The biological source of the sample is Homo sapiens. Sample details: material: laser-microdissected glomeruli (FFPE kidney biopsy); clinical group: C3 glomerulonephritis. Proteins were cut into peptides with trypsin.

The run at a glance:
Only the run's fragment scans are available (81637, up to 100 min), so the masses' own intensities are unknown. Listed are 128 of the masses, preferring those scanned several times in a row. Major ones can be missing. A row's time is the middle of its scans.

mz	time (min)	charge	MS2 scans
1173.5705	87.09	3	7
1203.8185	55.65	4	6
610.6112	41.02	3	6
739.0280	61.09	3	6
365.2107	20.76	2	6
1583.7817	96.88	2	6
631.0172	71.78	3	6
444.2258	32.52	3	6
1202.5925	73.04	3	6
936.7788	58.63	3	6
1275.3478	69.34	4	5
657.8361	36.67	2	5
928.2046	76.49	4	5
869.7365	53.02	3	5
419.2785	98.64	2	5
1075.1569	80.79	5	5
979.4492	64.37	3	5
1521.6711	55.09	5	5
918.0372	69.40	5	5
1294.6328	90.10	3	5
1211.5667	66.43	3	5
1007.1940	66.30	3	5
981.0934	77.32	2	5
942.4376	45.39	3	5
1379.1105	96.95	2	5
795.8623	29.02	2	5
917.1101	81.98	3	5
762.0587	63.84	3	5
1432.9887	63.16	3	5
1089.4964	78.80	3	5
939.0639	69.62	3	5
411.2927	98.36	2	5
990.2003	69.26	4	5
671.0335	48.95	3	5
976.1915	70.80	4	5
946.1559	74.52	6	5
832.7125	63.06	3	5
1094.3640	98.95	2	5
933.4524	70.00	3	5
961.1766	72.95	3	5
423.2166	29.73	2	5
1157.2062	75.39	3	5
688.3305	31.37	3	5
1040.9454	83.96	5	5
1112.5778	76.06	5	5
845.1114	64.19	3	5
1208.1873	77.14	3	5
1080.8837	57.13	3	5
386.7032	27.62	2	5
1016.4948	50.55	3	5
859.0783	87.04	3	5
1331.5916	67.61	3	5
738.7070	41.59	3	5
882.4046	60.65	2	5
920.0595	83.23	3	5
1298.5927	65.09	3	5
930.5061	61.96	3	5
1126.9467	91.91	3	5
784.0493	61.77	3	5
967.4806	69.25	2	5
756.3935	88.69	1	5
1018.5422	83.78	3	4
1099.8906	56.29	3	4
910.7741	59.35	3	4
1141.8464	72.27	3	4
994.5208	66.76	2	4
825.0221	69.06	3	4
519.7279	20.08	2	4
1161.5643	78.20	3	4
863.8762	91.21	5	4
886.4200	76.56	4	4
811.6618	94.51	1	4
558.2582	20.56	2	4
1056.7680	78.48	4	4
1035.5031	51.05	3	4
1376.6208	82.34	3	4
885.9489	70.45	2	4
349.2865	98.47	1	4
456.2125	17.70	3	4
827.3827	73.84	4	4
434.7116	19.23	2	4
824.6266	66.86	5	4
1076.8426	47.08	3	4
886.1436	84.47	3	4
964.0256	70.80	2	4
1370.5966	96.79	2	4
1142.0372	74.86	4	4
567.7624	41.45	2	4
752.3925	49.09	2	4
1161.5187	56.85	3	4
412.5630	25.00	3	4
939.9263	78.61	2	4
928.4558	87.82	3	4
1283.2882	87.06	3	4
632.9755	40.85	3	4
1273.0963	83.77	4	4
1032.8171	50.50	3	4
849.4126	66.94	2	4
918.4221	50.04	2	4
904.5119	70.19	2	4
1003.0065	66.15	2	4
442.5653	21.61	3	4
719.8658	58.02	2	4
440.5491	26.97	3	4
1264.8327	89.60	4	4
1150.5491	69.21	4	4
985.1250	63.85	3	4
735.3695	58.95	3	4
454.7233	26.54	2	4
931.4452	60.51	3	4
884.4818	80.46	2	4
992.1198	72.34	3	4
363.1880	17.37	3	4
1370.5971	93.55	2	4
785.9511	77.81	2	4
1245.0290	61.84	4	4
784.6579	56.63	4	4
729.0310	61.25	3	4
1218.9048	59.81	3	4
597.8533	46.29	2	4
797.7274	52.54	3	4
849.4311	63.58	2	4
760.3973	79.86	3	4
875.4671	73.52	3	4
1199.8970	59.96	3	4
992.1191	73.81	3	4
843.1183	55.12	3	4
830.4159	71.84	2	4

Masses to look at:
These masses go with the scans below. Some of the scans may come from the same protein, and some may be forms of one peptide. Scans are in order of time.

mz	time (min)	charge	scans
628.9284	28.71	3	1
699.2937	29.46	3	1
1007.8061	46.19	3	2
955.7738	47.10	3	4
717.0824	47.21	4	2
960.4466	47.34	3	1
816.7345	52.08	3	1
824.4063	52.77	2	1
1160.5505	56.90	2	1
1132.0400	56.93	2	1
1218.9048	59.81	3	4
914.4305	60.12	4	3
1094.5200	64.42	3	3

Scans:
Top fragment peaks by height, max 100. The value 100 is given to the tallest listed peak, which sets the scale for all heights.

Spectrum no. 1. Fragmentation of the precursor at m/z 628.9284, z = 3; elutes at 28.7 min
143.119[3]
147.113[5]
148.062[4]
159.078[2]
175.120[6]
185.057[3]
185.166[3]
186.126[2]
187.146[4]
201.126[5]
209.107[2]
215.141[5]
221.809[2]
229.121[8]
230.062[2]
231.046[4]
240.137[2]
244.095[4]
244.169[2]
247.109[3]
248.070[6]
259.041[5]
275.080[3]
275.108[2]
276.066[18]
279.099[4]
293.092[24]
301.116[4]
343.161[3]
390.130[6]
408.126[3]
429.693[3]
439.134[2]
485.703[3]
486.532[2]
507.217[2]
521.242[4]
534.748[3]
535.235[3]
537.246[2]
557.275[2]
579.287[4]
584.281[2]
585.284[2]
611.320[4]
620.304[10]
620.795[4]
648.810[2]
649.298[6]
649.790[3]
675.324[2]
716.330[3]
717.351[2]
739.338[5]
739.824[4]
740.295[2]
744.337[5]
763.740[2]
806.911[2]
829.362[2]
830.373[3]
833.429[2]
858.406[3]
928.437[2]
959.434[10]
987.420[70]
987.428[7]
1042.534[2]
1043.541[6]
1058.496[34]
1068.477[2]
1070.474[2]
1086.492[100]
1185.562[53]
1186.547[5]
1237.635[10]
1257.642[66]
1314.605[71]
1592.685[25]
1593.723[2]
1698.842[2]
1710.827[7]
Proposed peptides:
1) KEEYGHNEVVEYDC(cam)N (99%)
Protein: Complement factor H-related protein 5 (CFHR5, Q9BXR6)
Marked peaks: internal-EV-28 201.126, internal-EV 229.121, b2-18 240.137, internal-NE 244.095, y2-17 276.066, internal-YD 279.099, y2 293.092, internal-NEV 343.161, b7^2+ 429.693, internal-YDC(cam) 439.134, b8-17^2+ 485.703, b9-18^2+ 534.748, b9-17^2+ 535.235, b10-18^2+ 584.281, b11-17^2+ 649.298, b12^2+ 739.338, b6 744.337, a8 959.434, b8 987.420, a9 1058.496, b9-18 1068.477, b9 1086.492, b10 1185.562, b11 1314.605, b13 1592.685

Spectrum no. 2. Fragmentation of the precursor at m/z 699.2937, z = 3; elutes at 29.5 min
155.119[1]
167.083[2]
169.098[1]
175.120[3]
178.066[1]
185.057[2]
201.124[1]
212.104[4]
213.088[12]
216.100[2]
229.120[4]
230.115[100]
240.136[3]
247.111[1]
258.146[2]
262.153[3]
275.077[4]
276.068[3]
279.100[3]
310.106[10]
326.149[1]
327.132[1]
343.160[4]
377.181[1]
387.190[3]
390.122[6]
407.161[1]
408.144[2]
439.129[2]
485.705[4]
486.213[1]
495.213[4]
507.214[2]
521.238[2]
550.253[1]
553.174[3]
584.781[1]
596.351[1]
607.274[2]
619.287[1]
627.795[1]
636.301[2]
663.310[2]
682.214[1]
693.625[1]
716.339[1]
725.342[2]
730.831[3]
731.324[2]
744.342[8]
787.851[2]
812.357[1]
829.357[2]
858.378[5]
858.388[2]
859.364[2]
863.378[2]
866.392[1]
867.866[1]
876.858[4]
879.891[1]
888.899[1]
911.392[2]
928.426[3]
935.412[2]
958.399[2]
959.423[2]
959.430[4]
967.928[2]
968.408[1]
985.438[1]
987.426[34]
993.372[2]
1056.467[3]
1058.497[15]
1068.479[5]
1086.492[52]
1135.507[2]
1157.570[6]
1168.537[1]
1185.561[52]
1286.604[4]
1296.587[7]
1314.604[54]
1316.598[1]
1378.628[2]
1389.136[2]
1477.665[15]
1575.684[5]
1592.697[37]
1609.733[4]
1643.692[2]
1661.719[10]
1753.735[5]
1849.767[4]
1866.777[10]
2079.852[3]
Relative to scan 1, the neutral mass is about 211.10 Da heavier. Shared peaks include that scan's b6, b8, b9, b10, b11 and b13.
Proposed peptides:
1) KEEYGHNEVVEYDC(cam)NPN (99%)
Protein: Complement factor H-related protein 5 (CFHR5, Q9BXR6)
Marked peaks: internal-EV-28 201.124, y2-18 212.104, y2-17 213.088, internal-EV 229.120, y2 230.115, b2-18 240.136, b2 258.146, internal-DC(cam) 276.068, internal-YD 279.100, y3-18 326.149, y3-17 327.132, internal-NEV 343.160, b3 387.190, internal-EYD 408.144, internal-YDC(cam) 439.129, b8-17^2+ 485.705, internal-VEYD 507.214, b4 550.253, internal-YDC(cam)N 553.174, b5 607.274, precursor-17^3+ 693.625, a6 716.339, b12-17^2+ 730.831, b6 744.342, b13-18^2+ 787.851, b7 858.378, b14-18^2+ 867.866, a8 959.430, b8 987.426, y8-17 993.372, a9 1058.497, b9-18 1068.479, b9 1086.492, a10 1157.570, b10-17 1168.537, b10 1185.561, a11 1286.604, b11-18 1296.587, b11 1314.604, b12 1477.665, b13-17 1575.684, b13 1592.697, b15 1866.777

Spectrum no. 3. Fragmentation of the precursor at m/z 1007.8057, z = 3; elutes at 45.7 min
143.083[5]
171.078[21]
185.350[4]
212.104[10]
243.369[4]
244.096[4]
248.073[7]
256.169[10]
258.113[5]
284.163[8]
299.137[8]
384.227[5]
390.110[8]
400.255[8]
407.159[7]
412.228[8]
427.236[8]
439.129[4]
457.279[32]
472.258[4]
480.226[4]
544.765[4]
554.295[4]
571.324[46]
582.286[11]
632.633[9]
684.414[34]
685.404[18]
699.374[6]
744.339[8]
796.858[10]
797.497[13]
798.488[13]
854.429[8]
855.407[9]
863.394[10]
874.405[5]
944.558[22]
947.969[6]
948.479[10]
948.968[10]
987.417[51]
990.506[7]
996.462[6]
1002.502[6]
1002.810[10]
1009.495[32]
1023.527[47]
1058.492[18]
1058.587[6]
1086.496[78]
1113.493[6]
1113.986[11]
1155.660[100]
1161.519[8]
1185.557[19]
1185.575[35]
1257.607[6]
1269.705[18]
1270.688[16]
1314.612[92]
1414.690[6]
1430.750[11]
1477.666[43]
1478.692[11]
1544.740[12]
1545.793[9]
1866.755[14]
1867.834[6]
Relative to scan 2, the neutral mass is about 925.54 Da heavier. Shared peaks include that scan's b6, b8, b9, b10, b11, b12 and b15. Shifted by that mass: scan 2's y2 to 1155.660 (y10 here).
Proposed peptides:
1) KEEYGHNEVVEYDC(cam)NPNFIINGPK(fo)K (90%)
Protein: Complement factor H-related protein 5 (CFHR5, Q9BXR6)
Marked peaks: internal-NP 212.104, internal-NE 244.096, internal-DC(cam)N 390.110, y3 400.255, internal-YDC(cam) 439.129, y4 457.279, internal-PNFI 472.258, internal-HNEV 480.226, y5-17 554.295, y5 571.324, y6 684.414, b6 744.339, b13^2+ 796.858, y7 797.497, y14^2+ 854.429, y8 944.558, b8 987.417, y17-17^2+ 1009.495, a9 1058.492, y9 1058.587, b9 1086.496, y10 1155.660, b10 1185.557, y11 1269.705, b11 1314.612, b12 1477.666, y13 1544.740, b15 1866.755

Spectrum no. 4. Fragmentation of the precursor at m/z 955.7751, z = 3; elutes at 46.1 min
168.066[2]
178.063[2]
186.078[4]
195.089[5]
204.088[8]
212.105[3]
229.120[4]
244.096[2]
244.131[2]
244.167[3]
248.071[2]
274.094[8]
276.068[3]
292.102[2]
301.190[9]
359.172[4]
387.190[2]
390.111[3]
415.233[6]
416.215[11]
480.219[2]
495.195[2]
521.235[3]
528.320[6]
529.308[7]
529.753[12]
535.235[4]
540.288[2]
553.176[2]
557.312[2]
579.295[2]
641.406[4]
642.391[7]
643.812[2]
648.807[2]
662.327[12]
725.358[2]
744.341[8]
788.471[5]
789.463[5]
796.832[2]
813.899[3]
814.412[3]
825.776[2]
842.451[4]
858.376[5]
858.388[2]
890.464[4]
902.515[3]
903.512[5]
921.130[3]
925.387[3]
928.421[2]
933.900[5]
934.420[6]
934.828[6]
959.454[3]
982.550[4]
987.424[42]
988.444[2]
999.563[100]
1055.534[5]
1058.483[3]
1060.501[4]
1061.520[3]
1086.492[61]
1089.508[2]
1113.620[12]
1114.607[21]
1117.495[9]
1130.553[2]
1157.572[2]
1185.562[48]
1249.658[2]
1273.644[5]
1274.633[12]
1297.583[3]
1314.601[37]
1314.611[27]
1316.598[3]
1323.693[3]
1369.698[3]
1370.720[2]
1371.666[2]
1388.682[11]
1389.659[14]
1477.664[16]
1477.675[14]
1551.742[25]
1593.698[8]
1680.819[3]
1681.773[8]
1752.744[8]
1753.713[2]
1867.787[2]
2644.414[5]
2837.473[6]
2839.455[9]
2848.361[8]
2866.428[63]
Against scan 2, the neutral mass is about 769.44 Da heavier. Shared peaks include scan 2's b3, b6, b7, b8, b9, b10, b11 and b12. Moved by the same mass: that scan's y2 to 999.563 (y9 here).
Proposed peptides:
1) KEEYGHNEVVEYDC(cam)NPNFIINGPK (99%)
Protein: Complement factor H-related protein 5 (CFHR5, Q9BXR6)
Marked peaks: internal-GH 195.089, internal-NP 212.105, internal-EV 229.120, internal-NE 244.096, y2 244.167, internal-DC(cam)-28 248.071, internal-DC(cam) 276.068, y3 301.190, internal-PNF 359.172, b3 387.190, internal-DC(cam)N 390.111, y4 415.233, y5 528.320, b9-17^2+ 535.235, internal-YDC(cam)N 553.176, y10^2+ 557.312, y6 641.406, b11-18^2+ 648.807, b6 744.341, y7 788.471, b7 858.376, y8 902.515, b15-17^2+ 925.387, b15^2+ 933.900, y9-17 982.550, b8 987.424, y9 999.563, y18^2+ 1061.520, b9 1086.492, y10 1113.620, a10 1157.572, b10 1185.562, y11 1273.644, b11-17 1297.583, b11 1314.601, y12-17 1371.666, y12 1388.682, b12 1477.664, y13 1551.742, b14 1752.744

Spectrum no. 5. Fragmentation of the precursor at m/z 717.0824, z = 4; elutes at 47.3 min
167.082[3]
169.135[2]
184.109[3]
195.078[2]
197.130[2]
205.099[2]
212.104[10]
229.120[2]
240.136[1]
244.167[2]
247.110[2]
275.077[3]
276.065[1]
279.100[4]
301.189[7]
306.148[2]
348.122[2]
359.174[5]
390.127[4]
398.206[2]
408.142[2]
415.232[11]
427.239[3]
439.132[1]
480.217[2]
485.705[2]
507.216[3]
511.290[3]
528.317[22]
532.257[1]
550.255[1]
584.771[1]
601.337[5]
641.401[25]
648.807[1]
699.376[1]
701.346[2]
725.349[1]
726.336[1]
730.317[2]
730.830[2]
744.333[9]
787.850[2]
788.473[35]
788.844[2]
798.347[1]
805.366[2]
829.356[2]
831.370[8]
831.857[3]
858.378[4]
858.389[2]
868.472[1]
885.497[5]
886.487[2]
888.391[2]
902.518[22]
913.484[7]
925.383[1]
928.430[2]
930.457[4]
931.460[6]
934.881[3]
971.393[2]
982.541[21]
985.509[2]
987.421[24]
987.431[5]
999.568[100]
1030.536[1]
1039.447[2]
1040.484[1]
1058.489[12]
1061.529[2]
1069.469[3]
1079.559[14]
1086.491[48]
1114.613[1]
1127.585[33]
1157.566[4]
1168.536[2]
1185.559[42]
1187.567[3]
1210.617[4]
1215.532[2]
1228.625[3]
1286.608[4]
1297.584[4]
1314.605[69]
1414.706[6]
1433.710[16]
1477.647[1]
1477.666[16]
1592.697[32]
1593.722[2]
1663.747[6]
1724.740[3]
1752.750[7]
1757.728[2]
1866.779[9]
Same neutral mass as scan 4, at another charge. Shared peaks include scan 4's y2, y3, y4, y5, y6, y7, y8 and y9.
Proposed peptides:
1) KEEYGHNEVVEYDC(cam)NPNFIINGPK (99%)
Protein: Complement factor H-related protein 5 (CFHR5, Q9BXR6)
Marked peaks: internal-NP-28 184.109, internal-NP 212.104, internal-EV 229.120, b2-18 240.136, y2 244.167, internal-DC(cam) 276.065, internal-YD 279.100, y3 301.189, internal-PNF 359.174, y4-17 398.206, internal-EYD 408.142, y4 415.232, internal-YDC(cam) 439.132, b8-17^2+ 485.705, y5-17 511.290, y5 528.317, b4 550.255, b10-17^2+ 584.771, y6 641.401, b12-17^2+ 730.830, b6 744.333, b13-18^2+ 787.850, y7 788.473, b7 858.378, y8 902.518, b15-17^2+ 925.383, y9-17 982.541, b8 987.421, y9 999.568, b17^2+ 1039.447, a9 1058.489, b9-17 1069.469, b9 1086.491, a10 1157.566, b10-17 1168.536, b10 1185.559, a11 1286.608, b11-17 1297.584, b11 1314.605, b12 1477.666, b13 1592.697, y14-17 1663.747, b15 1866.779

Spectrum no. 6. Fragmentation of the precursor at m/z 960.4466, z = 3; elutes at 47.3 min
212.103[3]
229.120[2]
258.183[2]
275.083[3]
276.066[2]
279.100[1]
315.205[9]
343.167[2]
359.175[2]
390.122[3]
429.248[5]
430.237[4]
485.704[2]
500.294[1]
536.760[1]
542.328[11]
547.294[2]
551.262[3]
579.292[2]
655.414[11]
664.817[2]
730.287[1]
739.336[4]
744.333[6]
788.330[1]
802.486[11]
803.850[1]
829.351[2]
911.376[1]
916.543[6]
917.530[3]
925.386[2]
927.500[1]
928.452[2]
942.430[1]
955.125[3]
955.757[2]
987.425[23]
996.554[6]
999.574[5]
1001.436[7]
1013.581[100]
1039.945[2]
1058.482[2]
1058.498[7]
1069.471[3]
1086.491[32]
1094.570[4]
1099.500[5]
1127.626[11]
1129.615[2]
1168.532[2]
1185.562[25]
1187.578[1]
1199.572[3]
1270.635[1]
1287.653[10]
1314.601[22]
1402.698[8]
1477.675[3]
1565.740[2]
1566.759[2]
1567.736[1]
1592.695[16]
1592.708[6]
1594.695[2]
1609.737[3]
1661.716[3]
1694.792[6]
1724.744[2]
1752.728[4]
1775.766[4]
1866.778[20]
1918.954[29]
Proposed peptides:
1) KEEYGHNEVVEYDC(pam)NPNFIINGPK (40%)
Protein: Complement factor H-related protein 5 (CFHR5, Q9BXR6), if the peptide is right
Marked peaks: internal-PNF 359.175, b8-17^2+ 485.704, y9^2+ 500.294, b12^2+ 739.336, b6 744.333, b13-17^2+ 788.330, b8 987.425, y9 999.574, a9 1058.498, b9-17 1069.471, b9 1086.491, b10-17 1168.532, b10 1185.562, y11-17 1270.635, y11 1287.653, b11 1314.601, y12 1402.698, b12 1477.675, y13 1565.740, b13 1592.695, y14 1694.792

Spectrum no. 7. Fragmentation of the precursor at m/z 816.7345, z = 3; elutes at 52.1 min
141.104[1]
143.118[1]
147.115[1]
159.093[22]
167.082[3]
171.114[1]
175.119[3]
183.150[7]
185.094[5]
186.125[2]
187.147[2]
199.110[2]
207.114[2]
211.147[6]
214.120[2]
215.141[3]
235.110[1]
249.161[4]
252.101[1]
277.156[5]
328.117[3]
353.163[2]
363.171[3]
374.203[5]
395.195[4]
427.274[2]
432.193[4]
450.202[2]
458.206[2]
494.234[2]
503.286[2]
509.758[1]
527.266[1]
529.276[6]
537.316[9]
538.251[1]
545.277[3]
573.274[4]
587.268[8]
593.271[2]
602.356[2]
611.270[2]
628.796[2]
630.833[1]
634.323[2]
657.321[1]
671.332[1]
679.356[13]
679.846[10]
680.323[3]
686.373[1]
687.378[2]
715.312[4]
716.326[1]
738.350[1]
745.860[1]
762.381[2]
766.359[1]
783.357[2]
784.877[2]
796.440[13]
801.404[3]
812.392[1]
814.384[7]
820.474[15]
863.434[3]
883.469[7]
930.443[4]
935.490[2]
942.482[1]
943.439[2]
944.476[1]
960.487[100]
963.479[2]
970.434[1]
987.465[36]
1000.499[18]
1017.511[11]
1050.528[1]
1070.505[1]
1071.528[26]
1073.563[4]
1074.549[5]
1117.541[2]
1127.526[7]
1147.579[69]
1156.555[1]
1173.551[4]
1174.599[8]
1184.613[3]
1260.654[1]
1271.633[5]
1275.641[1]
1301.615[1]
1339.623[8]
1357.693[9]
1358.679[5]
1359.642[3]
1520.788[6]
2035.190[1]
Proposed peptides:
1) (cam)-KIQC(cam)VDGEWTTLPTC(cam)VEQVK (75%)
2) K(cam)IQC(cam)VDGEWTTLPTC(cam)VEQVK (10%)
Too few site-determining ions to place the modification firmly.
Protein: Complement factor H-related protein 5 (CFHR5, Q9BXR6)
Marked peaks, assuming the first: b2-18^2+ 141.104, y1 147.115, imm W 159.093, b1 186.125, b3 427.274, internal-PTC(cam)V 458.206, b8^2+ 494.234, y4 503.286, b9^2+ 587.268, y5 602.356, b10-18^2+ 628.796, b5 686.373, internal-PTC(cam)VEQ 715.312, y6 762.381, b13-17^2+ 784.877, b6 801.404, y7 863.434, y8-18 942.482, y8-17 943.439, y8 960.487, b8-17 970.434, b8 987.465, y9 1073.563, b9 1173.551, y10 1174.599, y11 1275.641

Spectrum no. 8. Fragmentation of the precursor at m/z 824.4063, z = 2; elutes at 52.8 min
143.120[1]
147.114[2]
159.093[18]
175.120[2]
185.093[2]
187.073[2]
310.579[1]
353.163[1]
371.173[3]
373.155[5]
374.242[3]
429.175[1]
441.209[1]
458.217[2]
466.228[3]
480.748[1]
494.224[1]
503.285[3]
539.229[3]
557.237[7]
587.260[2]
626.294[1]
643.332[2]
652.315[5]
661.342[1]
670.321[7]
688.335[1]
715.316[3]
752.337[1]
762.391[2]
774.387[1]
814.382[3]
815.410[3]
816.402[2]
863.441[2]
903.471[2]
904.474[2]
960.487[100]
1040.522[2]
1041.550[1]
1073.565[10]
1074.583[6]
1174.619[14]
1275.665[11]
Proposed peptides:
1) GEWTTLPTC(cam)VEQVK (99%)
Protein: Complement factor H-related protein 5 (CFHR5, Q9BXR6)
Marked peaks: y1 147.114, imm W 159.093, b2 187.073, b3 373.155, y3 374.242, y8^2+ 480.748, y4 503.285, b5-18 557.237, b6-18 670.321, b6 688.335, internal-PTC(cam)VEQ 715.316, y6 762.391, precursor-18^2+ 815.410, y7 863.441, y8 960.487, y9 1073.565, y10 1174.619, y11 1275.665

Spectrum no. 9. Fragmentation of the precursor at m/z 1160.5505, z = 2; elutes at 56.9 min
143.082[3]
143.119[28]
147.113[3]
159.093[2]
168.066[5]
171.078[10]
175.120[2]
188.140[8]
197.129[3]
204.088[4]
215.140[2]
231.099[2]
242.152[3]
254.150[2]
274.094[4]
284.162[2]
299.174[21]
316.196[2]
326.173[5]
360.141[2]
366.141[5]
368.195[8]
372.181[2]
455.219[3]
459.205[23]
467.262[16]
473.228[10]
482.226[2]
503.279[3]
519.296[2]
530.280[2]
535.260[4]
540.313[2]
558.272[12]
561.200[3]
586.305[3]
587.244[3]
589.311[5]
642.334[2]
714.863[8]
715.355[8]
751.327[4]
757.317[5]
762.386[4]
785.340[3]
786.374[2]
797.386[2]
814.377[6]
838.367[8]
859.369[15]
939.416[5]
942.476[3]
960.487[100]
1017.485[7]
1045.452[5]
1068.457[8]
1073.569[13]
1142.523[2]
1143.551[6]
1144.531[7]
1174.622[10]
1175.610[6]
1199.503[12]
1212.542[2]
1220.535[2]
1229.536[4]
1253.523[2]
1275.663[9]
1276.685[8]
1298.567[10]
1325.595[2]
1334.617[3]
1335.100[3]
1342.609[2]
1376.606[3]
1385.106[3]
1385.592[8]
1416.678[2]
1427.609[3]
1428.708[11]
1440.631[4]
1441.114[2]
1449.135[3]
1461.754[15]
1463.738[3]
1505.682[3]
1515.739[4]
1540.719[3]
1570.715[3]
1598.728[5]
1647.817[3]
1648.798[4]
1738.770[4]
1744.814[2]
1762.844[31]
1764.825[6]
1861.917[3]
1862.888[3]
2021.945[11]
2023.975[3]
Compared with scan 8, this peptide measures about 672.29 Da heavier. Shared peaks include scan 8's y1, y4, y6, y8, y9, y10 and y11. Shifted by that mass: that scan's b2 to 859.369 (b7 here), b3 to 1045.452 (b8 here).
Proposed peptides:
1) (cam)-IQC(cam)VDGEWTTLPTC(cam)VEQVK (75%)
Protein: Complement factor H-related protein 5 (CFHR5, Q9BXR6), if the peptide is right
Marked peaks: a1 143.119, y1 147.113, imm W 159.093, internal-TL-18 197.129, internal-TL 215.140, b2 299.174, b3 459.205, y4 503.279, a4 530.280, b4 558.272, y6 762.386, b7 859.369, y8-18 942.476, y8 960.487, b8 1045.452, y9 1073.569, y10 1174.622, b10-18 1229.536, y11 1275.663, b11-18 1342.609, y12 1461.754, b13-18 1540.719, y14 1647.817, y15-18 1744.814, y15 1762.844, y16 1861.917, y17 2021.945

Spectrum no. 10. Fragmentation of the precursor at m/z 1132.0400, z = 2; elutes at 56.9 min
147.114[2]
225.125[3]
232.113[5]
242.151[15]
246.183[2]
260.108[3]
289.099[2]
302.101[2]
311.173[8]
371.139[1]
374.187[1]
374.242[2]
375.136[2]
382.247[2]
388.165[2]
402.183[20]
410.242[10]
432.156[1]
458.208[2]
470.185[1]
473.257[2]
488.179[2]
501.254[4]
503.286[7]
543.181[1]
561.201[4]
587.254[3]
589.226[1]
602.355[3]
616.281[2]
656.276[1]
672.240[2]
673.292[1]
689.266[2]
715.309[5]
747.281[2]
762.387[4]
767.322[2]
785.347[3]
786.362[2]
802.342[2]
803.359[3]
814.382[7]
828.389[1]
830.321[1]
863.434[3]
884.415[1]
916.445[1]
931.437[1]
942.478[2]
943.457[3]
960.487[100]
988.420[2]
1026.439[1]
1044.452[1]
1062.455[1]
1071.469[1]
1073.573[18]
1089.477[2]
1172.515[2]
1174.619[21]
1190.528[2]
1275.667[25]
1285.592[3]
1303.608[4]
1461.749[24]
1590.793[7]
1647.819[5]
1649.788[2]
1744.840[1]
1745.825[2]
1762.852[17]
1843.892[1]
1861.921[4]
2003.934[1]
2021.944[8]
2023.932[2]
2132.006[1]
Relative to scan 8, this peptide measures about 615.27 Da heavier. The peaks in common include that scan's y3, y4, y6, y7, y8, y9, y10 and y11. Moved by the same mass: that scan's b2 to 802.342 (b7 here), b3 to 988.420 (b8 here), b6 to 1303.608 (b11 here).
Proposed peptides:
1) IQC(cam)VDGEWTTLPTC(cam)VEQVK (99%)
Protein: Complement factor H-related protein 5 (CFHR5, Q9BXR6)
Marked peaks: y1 147.114, b2-17 225.125, internal-C(cam)V-28 232.113, b2 242.151, y2 246.183, internal-C(cam)V 260.108, internal-QC(cam) 289.099, internal-DGE 302.101, a3 374.187, y3 374.242, internal-C(cam)VD 375.136, internal-QC(cam)V 388.165, b3 402.183, internal-C(cam)VDG 432.156, internal-PTC(cam)V 458.208, a4 473.257, internal-DGEW 488.179, b4 501.254, y4 503.286, internal-PTC(cam)VE 587.254, y5 602.355, b5 616.281, b6-17 656.276, internal-PTC(cam)VEQ 715.309, y6 762.387, b7 802.342, y7 863.434, y8-18 942.478, y8-17 943.457, y8 960.487, b8 988.420, b9-18 1071.469, y9 1073.573, b9 1089.477, b10-18 1172.515, y10 1174.619, b10 1190.528, y11 1275.667, b11-18 1285.592, b11 1303.608, y12 1461.749, y13 1590.793, y14 1647.819, y15-18 1744.840, y15-17 1745.825, y15 1762.852, y16-18 1843.892, y16 1861.921, y17-18 2003.934, y17 2021.944, y18-18 2132.006

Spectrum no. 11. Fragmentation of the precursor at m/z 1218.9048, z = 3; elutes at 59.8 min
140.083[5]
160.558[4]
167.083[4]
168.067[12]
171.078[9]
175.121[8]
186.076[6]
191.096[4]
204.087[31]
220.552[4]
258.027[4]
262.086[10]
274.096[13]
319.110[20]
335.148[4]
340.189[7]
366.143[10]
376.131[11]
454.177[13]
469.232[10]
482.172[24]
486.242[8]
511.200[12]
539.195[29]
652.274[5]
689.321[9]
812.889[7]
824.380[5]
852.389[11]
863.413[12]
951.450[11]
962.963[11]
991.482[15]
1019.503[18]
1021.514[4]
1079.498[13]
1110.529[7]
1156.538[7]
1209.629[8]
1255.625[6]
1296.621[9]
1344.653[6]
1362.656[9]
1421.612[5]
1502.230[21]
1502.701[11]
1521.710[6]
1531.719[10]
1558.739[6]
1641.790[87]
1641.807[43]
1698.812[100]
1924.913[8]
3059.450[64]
Proposed peptides:
1) (cam)-TC(cam)GYIPELEYGYVQPSVPPYQHGVSVEVNC(cam)R (25%)
Protein: Complement factor H-related protein 5 (CFHR5, Q9BXR6), if the peptide is right
Marked peaks: y1 175.121, b2 319.110, y2 335.148, internal-IPE 340.189, b3 376.131, internal-PELE 469.232, a4 511.200, b4 539.195, b5 652.274, internal-PELEYG 689.321, y14-17^2+ 812.889, y7 863.413, y17^2+ 962.963, y9 1019.503, y10 1156.538, y26^2+ 1502.230, y27^2+ 1558.739, y14 1641.790, y17 1924.913

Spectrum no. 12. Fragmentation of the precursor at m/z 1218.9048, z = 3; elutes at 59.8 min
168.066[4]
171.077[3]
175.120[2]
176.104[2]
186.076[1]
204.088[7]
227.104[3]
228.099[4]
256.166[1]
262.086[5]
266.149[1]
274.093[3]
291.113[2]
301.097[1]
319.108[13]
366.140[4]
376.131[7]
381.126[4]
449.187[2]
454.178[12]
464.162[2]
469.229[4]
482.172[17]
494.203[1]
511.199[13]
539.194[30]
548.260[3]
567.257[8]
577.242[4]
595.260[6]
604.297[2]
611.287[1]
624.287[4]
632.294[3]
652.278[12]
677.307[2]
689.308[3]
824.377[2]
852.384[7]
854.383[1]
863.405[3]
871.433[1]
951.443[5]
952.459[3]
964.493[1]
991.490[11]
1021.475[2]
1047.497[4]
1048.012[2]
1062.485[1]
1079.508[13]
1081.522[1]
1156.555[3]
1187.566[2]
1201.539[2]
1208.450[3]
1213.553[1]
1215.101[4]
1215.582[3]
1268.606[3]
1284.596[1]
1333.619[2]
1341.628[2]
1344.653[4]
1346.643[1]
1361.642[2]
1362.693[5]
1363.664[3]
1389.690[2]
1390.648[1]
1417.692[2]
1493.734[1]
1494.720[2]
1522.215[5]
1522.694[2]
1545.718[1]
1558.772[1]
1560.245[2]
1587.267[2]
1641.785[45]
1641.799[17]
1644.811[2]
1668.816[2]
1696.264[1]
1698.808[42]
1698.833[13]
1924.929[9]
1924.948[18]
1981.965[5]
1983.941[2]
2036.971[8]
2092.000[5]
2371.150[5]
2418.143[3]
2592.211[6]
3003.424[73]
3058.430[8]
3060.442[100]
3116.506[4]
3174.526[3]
Proposed peptides: unidentified

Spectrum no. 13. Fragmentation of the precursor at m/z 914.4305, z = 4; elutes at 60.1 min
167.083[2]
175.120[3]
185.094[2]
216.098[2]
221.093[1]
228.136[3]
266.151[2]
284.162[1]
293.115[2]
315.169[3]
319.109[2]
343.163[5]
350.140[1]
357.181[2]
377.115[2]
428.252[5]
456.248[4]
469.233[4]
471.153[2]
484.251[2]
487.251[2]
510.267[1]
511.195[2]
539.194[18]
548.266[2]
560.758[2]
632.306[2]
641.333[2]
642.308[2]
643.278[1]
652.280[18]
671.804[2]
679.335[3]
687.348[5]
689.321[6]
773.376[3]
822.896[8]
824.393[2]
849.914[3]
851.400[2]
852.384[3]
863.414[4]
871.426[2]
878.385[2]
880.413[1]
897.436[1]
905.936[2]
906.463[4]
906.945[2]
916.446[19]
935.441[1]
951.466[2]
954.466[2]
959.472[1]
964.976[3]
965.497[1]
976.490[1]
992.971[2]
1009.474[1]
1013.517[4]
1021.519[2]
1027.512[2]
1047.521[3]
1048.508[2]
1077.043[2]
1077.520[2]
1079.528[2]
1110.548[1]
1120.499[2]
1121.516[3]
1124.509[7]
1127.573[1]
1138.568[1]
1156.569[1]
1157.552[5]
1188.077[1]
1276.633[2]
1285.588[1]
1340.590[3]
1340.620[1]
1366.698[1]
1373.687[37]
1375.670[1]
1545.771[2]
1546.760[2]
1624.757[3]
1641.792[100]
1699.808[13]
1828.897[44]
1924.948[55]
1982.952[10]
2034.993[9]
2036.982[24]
Proposed peptides:
1) (cam)-TC(cam)GYIPELEYGYVQPSVPPYQHGVSVEVNC(cam)R (40%)
Protein: Complement factor H-related protein 5 (CFHR5, Q9BXR6), if the peptide is right
Marked peaks: internal-PS-18 167.083, y1 175.120, internal-PS 185.094, internal-GY 221.093, internal-VQ 228.136, internal-PSV-18 266.151, internal-PSV 284.162, internal-EY 293.115, b2 319.109, internal-EVN 343.163, internal-EYG 350.140, internal-PELE 469.233, b4 539.194, y4 548.266, internal-PSVPPY 641.333, y17^3+ 642.308, b5 652.280, internal-PELEYG 689.321, y7 863.414, b7 878.385, y16-17^2+ 905.936, y17-17^2+ 954.466, b9 1120.499, y10-18 1138.568, y10 1156.569, b11 1340.590, y14-17 1624.757, y14 1641.792, y17 1924.948, y18-18 2034.993

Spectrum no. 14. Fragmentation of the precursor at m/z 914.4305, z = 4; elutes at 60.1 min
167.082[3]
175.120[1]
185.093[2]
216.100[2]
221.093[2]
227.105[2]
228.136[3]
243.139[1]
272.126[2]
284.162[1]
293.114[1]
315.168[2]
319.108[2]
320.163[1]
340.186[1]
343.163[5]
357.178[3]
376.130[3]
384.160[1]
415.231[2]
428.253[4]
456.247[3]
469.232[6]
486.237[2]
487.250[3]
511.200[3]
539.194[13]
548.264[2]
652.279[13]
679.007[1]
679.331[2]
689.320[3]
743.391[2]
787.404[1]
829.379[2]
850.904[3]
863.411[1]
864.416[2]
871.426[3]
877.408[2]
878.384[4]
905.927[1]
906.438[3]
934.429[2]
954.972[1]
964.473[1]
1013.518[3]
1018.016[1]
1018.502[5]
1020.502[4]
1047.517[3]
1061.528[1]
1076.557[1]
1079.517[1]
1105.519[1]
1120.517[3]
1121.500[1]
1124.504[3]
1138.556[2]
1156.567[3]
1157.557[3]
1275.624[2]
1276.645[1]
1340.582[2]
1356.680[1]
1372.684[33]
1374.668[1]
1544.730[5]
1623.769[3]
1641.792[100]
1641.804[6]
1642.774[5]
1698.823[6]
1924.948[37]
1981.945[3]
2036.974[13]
Proposed peptides:
1) (cam)-TC(cam)GYIPELEYGYVQPSVPPYQHGVSVEVNC(cam)R (40%)
Protein: Complement factor H-related protein 5 (CFHR5, Q9BXR6), if the peptide is right
Marked peaks: internal-PS-18 167.082, y1 175.120, internal-PS 185.093, internal-GY 221.093, internal-PE 227.105, internal-VQ 228.136, internal-PSV 284.162, internal-EY 293.114, b2 319.108, internal-GYV 320.163, internal-IPE 340.186, internal-EVN 343.163, b3 376.130, internal-YGY 384.160, internal-PELE 469.232, internal-PPYQ 486.237, a4 511.200, b4 539.194, y4 548.264, b5 652.279, internal-PELEYG 689.320, y7 863.411, b7 878.384, y16-17^2+ 905.927, y18-17^2+ 1018.502, b9 1120.517, y10-18 1138.556, y10 1156.567, b11 1340.582, y13 1544.730, y14-18 1623.769, y14 1641.792, y17 1924.948

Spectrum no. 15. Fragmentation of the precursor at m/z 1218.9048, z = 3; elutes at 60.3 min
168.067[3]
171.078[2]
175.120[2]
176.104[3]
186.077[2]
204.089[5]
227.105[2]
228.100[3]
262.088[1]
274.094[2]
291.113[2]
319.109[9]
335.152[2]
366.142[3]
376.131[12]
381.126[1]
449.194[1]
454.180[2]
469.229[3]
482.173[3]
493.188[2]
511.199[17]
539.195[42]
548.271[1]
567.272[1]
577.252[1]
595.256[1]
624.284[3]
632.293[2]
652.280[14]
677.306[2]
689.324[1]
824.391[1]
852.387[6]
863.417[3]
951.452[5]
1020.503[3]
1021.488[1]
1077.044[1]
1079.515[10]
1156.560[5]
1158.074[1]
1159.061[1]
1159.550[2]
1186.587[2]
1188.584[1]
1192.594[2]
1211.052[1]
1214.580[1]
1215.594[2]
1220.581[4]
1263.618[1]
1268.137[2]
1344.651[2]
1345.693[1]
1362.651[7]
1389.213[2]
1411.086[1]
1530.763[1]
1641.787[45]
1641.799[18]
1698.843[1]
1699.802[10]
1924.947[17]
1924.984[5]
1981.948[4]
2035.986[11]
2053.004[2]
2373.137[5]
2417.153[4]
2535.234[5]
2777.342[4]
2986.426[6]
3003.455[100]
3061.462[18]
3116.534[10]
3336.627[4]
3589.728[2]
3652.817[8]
Proposed peptides:
1) (cam)-TC(cam)GYIPELEYGYVQPSVPPYQHGVSVEVNC(cam)R (70%)
Protein: Complement factor H-related protein 5 (CFHR5, Q9BXR6), if the peptide is right
Marked peaks: y1 175.120, internal-PE 227.105, a2 291.113, b2 319.109, y2 335.152, b3 376.131, internal-C(cam)GY 381.126, y3 449.194, internal-PELE 469.229, a4 511.199, b4 539.195, a5 624.284, internal-PELEY 632.293, b5 652.280, y5 677.306, y7 863.417, y10 1156.560, y20^2+ 1158.074, y21^2+ 1186.587, y14 1641.787, y17 1924.947, y18-17 2035.986, y18 2053.004, y22 2535.234, y24 2777.342, y26-17 2986.426, y26 3003.455, y27 3116.534, y29 3336.627

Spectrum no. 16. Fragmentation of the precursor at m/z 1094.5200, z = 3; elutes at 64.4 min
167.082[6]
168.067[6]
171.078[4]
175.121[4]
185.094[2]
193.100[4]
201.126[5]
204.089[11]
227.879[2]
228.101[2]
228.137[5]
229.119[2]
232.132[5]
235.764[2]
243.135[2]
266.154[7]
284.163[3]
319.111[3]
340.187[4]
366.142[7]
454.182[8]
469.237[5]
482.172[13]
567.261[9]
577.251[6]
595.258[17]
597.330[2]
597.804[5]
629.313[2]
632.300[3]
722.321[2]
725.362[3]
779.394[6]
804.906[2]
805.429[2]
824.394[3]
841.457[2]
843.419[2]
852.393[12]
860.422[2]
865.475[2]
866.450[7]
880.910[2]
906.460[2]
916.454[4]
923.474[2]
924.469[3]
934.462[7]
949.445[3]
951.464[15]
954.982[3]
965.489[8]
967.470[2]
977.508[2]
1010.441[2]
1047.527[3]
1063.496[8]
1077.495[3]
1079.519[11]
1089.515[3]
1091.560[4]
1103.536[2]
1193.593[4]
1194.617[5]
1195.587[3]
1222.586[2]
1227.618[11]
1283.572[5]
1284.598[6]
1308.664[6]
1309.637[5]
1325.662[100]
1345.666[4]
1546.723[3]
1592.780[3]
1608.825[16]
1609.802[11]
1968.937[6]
Proposed peptides:
1) TC(cam)GYIPELEYGYVQPSVPPYQHGVSVEVN (90%)
Protein: Complement factor H-related protein 5 (CFHR5, Q9BXR6)
Marked peaks: internal-PS-18 167.082, internal-PS 185.094, internal-VE-28 201.126, internal-VQ 228.137, internal-VE 229.119, y2 232.132, internal-EL 243.135, internal-PSV-18 266.154, internal-PSV 284.163, b3 319.111, a4 454.182, internal-PELE 469.237, b4 482.172, a5 567.261, b5-18 577.251, b5 595.258, y6-17 629.313, internal-PELEY 632.300, y15^2+ 804.906, y16-17^2+ 860.422, b8 934.462, y9-17 951.464, b9 1063.496, y22-17^2+ 1222.586, b11 1283.572, b23-18^2+ 1309.637, y12 1325.662, y15 1608.825

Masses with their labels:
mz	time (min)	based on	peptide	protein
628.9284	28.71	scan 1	KEEYGHNEVVEYDC(cam)N	CFHR5
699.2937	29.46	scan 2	KEEYGHNEVVEYDC(cam)NPN	CFHR5
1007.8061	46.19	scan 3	KEEYGHNEVVEYDC(cam)NPNFIINGPK(fo)K	CFHR5
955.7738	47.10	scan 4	KEEYGHNEVVEYDC(cam)NPNFIINGPK	CFHR5
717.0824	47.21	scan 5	KEEYGHNEVVEYDC(cam)NPNFIINGPK	CFHR5
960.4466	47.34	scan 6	KEEYGHNEVVEYDC(pam)NPNFIINGPK (only a guess)	CFHR5, if the peptide is right
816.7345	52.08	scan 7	(cam)-KIQC(cam)VDGEWTTLPTC(cam)VEQVK (site uncertain)	CFHR5
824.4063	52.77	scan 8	GEWTTLPTC(cam)VEQVK	CFHR5
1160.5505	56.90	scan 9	(cam)-IQC(cam)VDGEWTTLPTC(cam)VEQVK (uncertain)	CFHR5, if the peptide is right
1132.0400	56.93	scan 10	IQC(cam)VDGEWTTLPTC(cam)VEQVK	CFHR5
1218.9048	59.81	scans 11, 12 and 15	(cam)-TC(cam)GYIPELEYGYVQPSVPPYQHGVSVEVNC(cam)R (uncertain)	CFHR5, if the peptide is right
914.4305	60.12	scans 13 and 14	(cam)-TC(cam)GYIPELEYGYVQPSVPPYQHGVSVEVNC(cam)R (only a guess)	CFHR5, if the peptide is right
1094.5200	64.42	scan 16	TC(cam)GYIPELEYGYVQPSVPPYQHGVSVEVN	CFHR5

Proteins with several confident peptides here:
- Scans 1, 2, 3, 4, 5, 7, 8, 10 and 16: 8 peptides of Complement factor H-related protein 5 (CFHR5, Q9BXR6). These scans cover residues 224-296 of its 569 residues. Scans 6, 9, 11, 13, 14 and 15 may belong here too.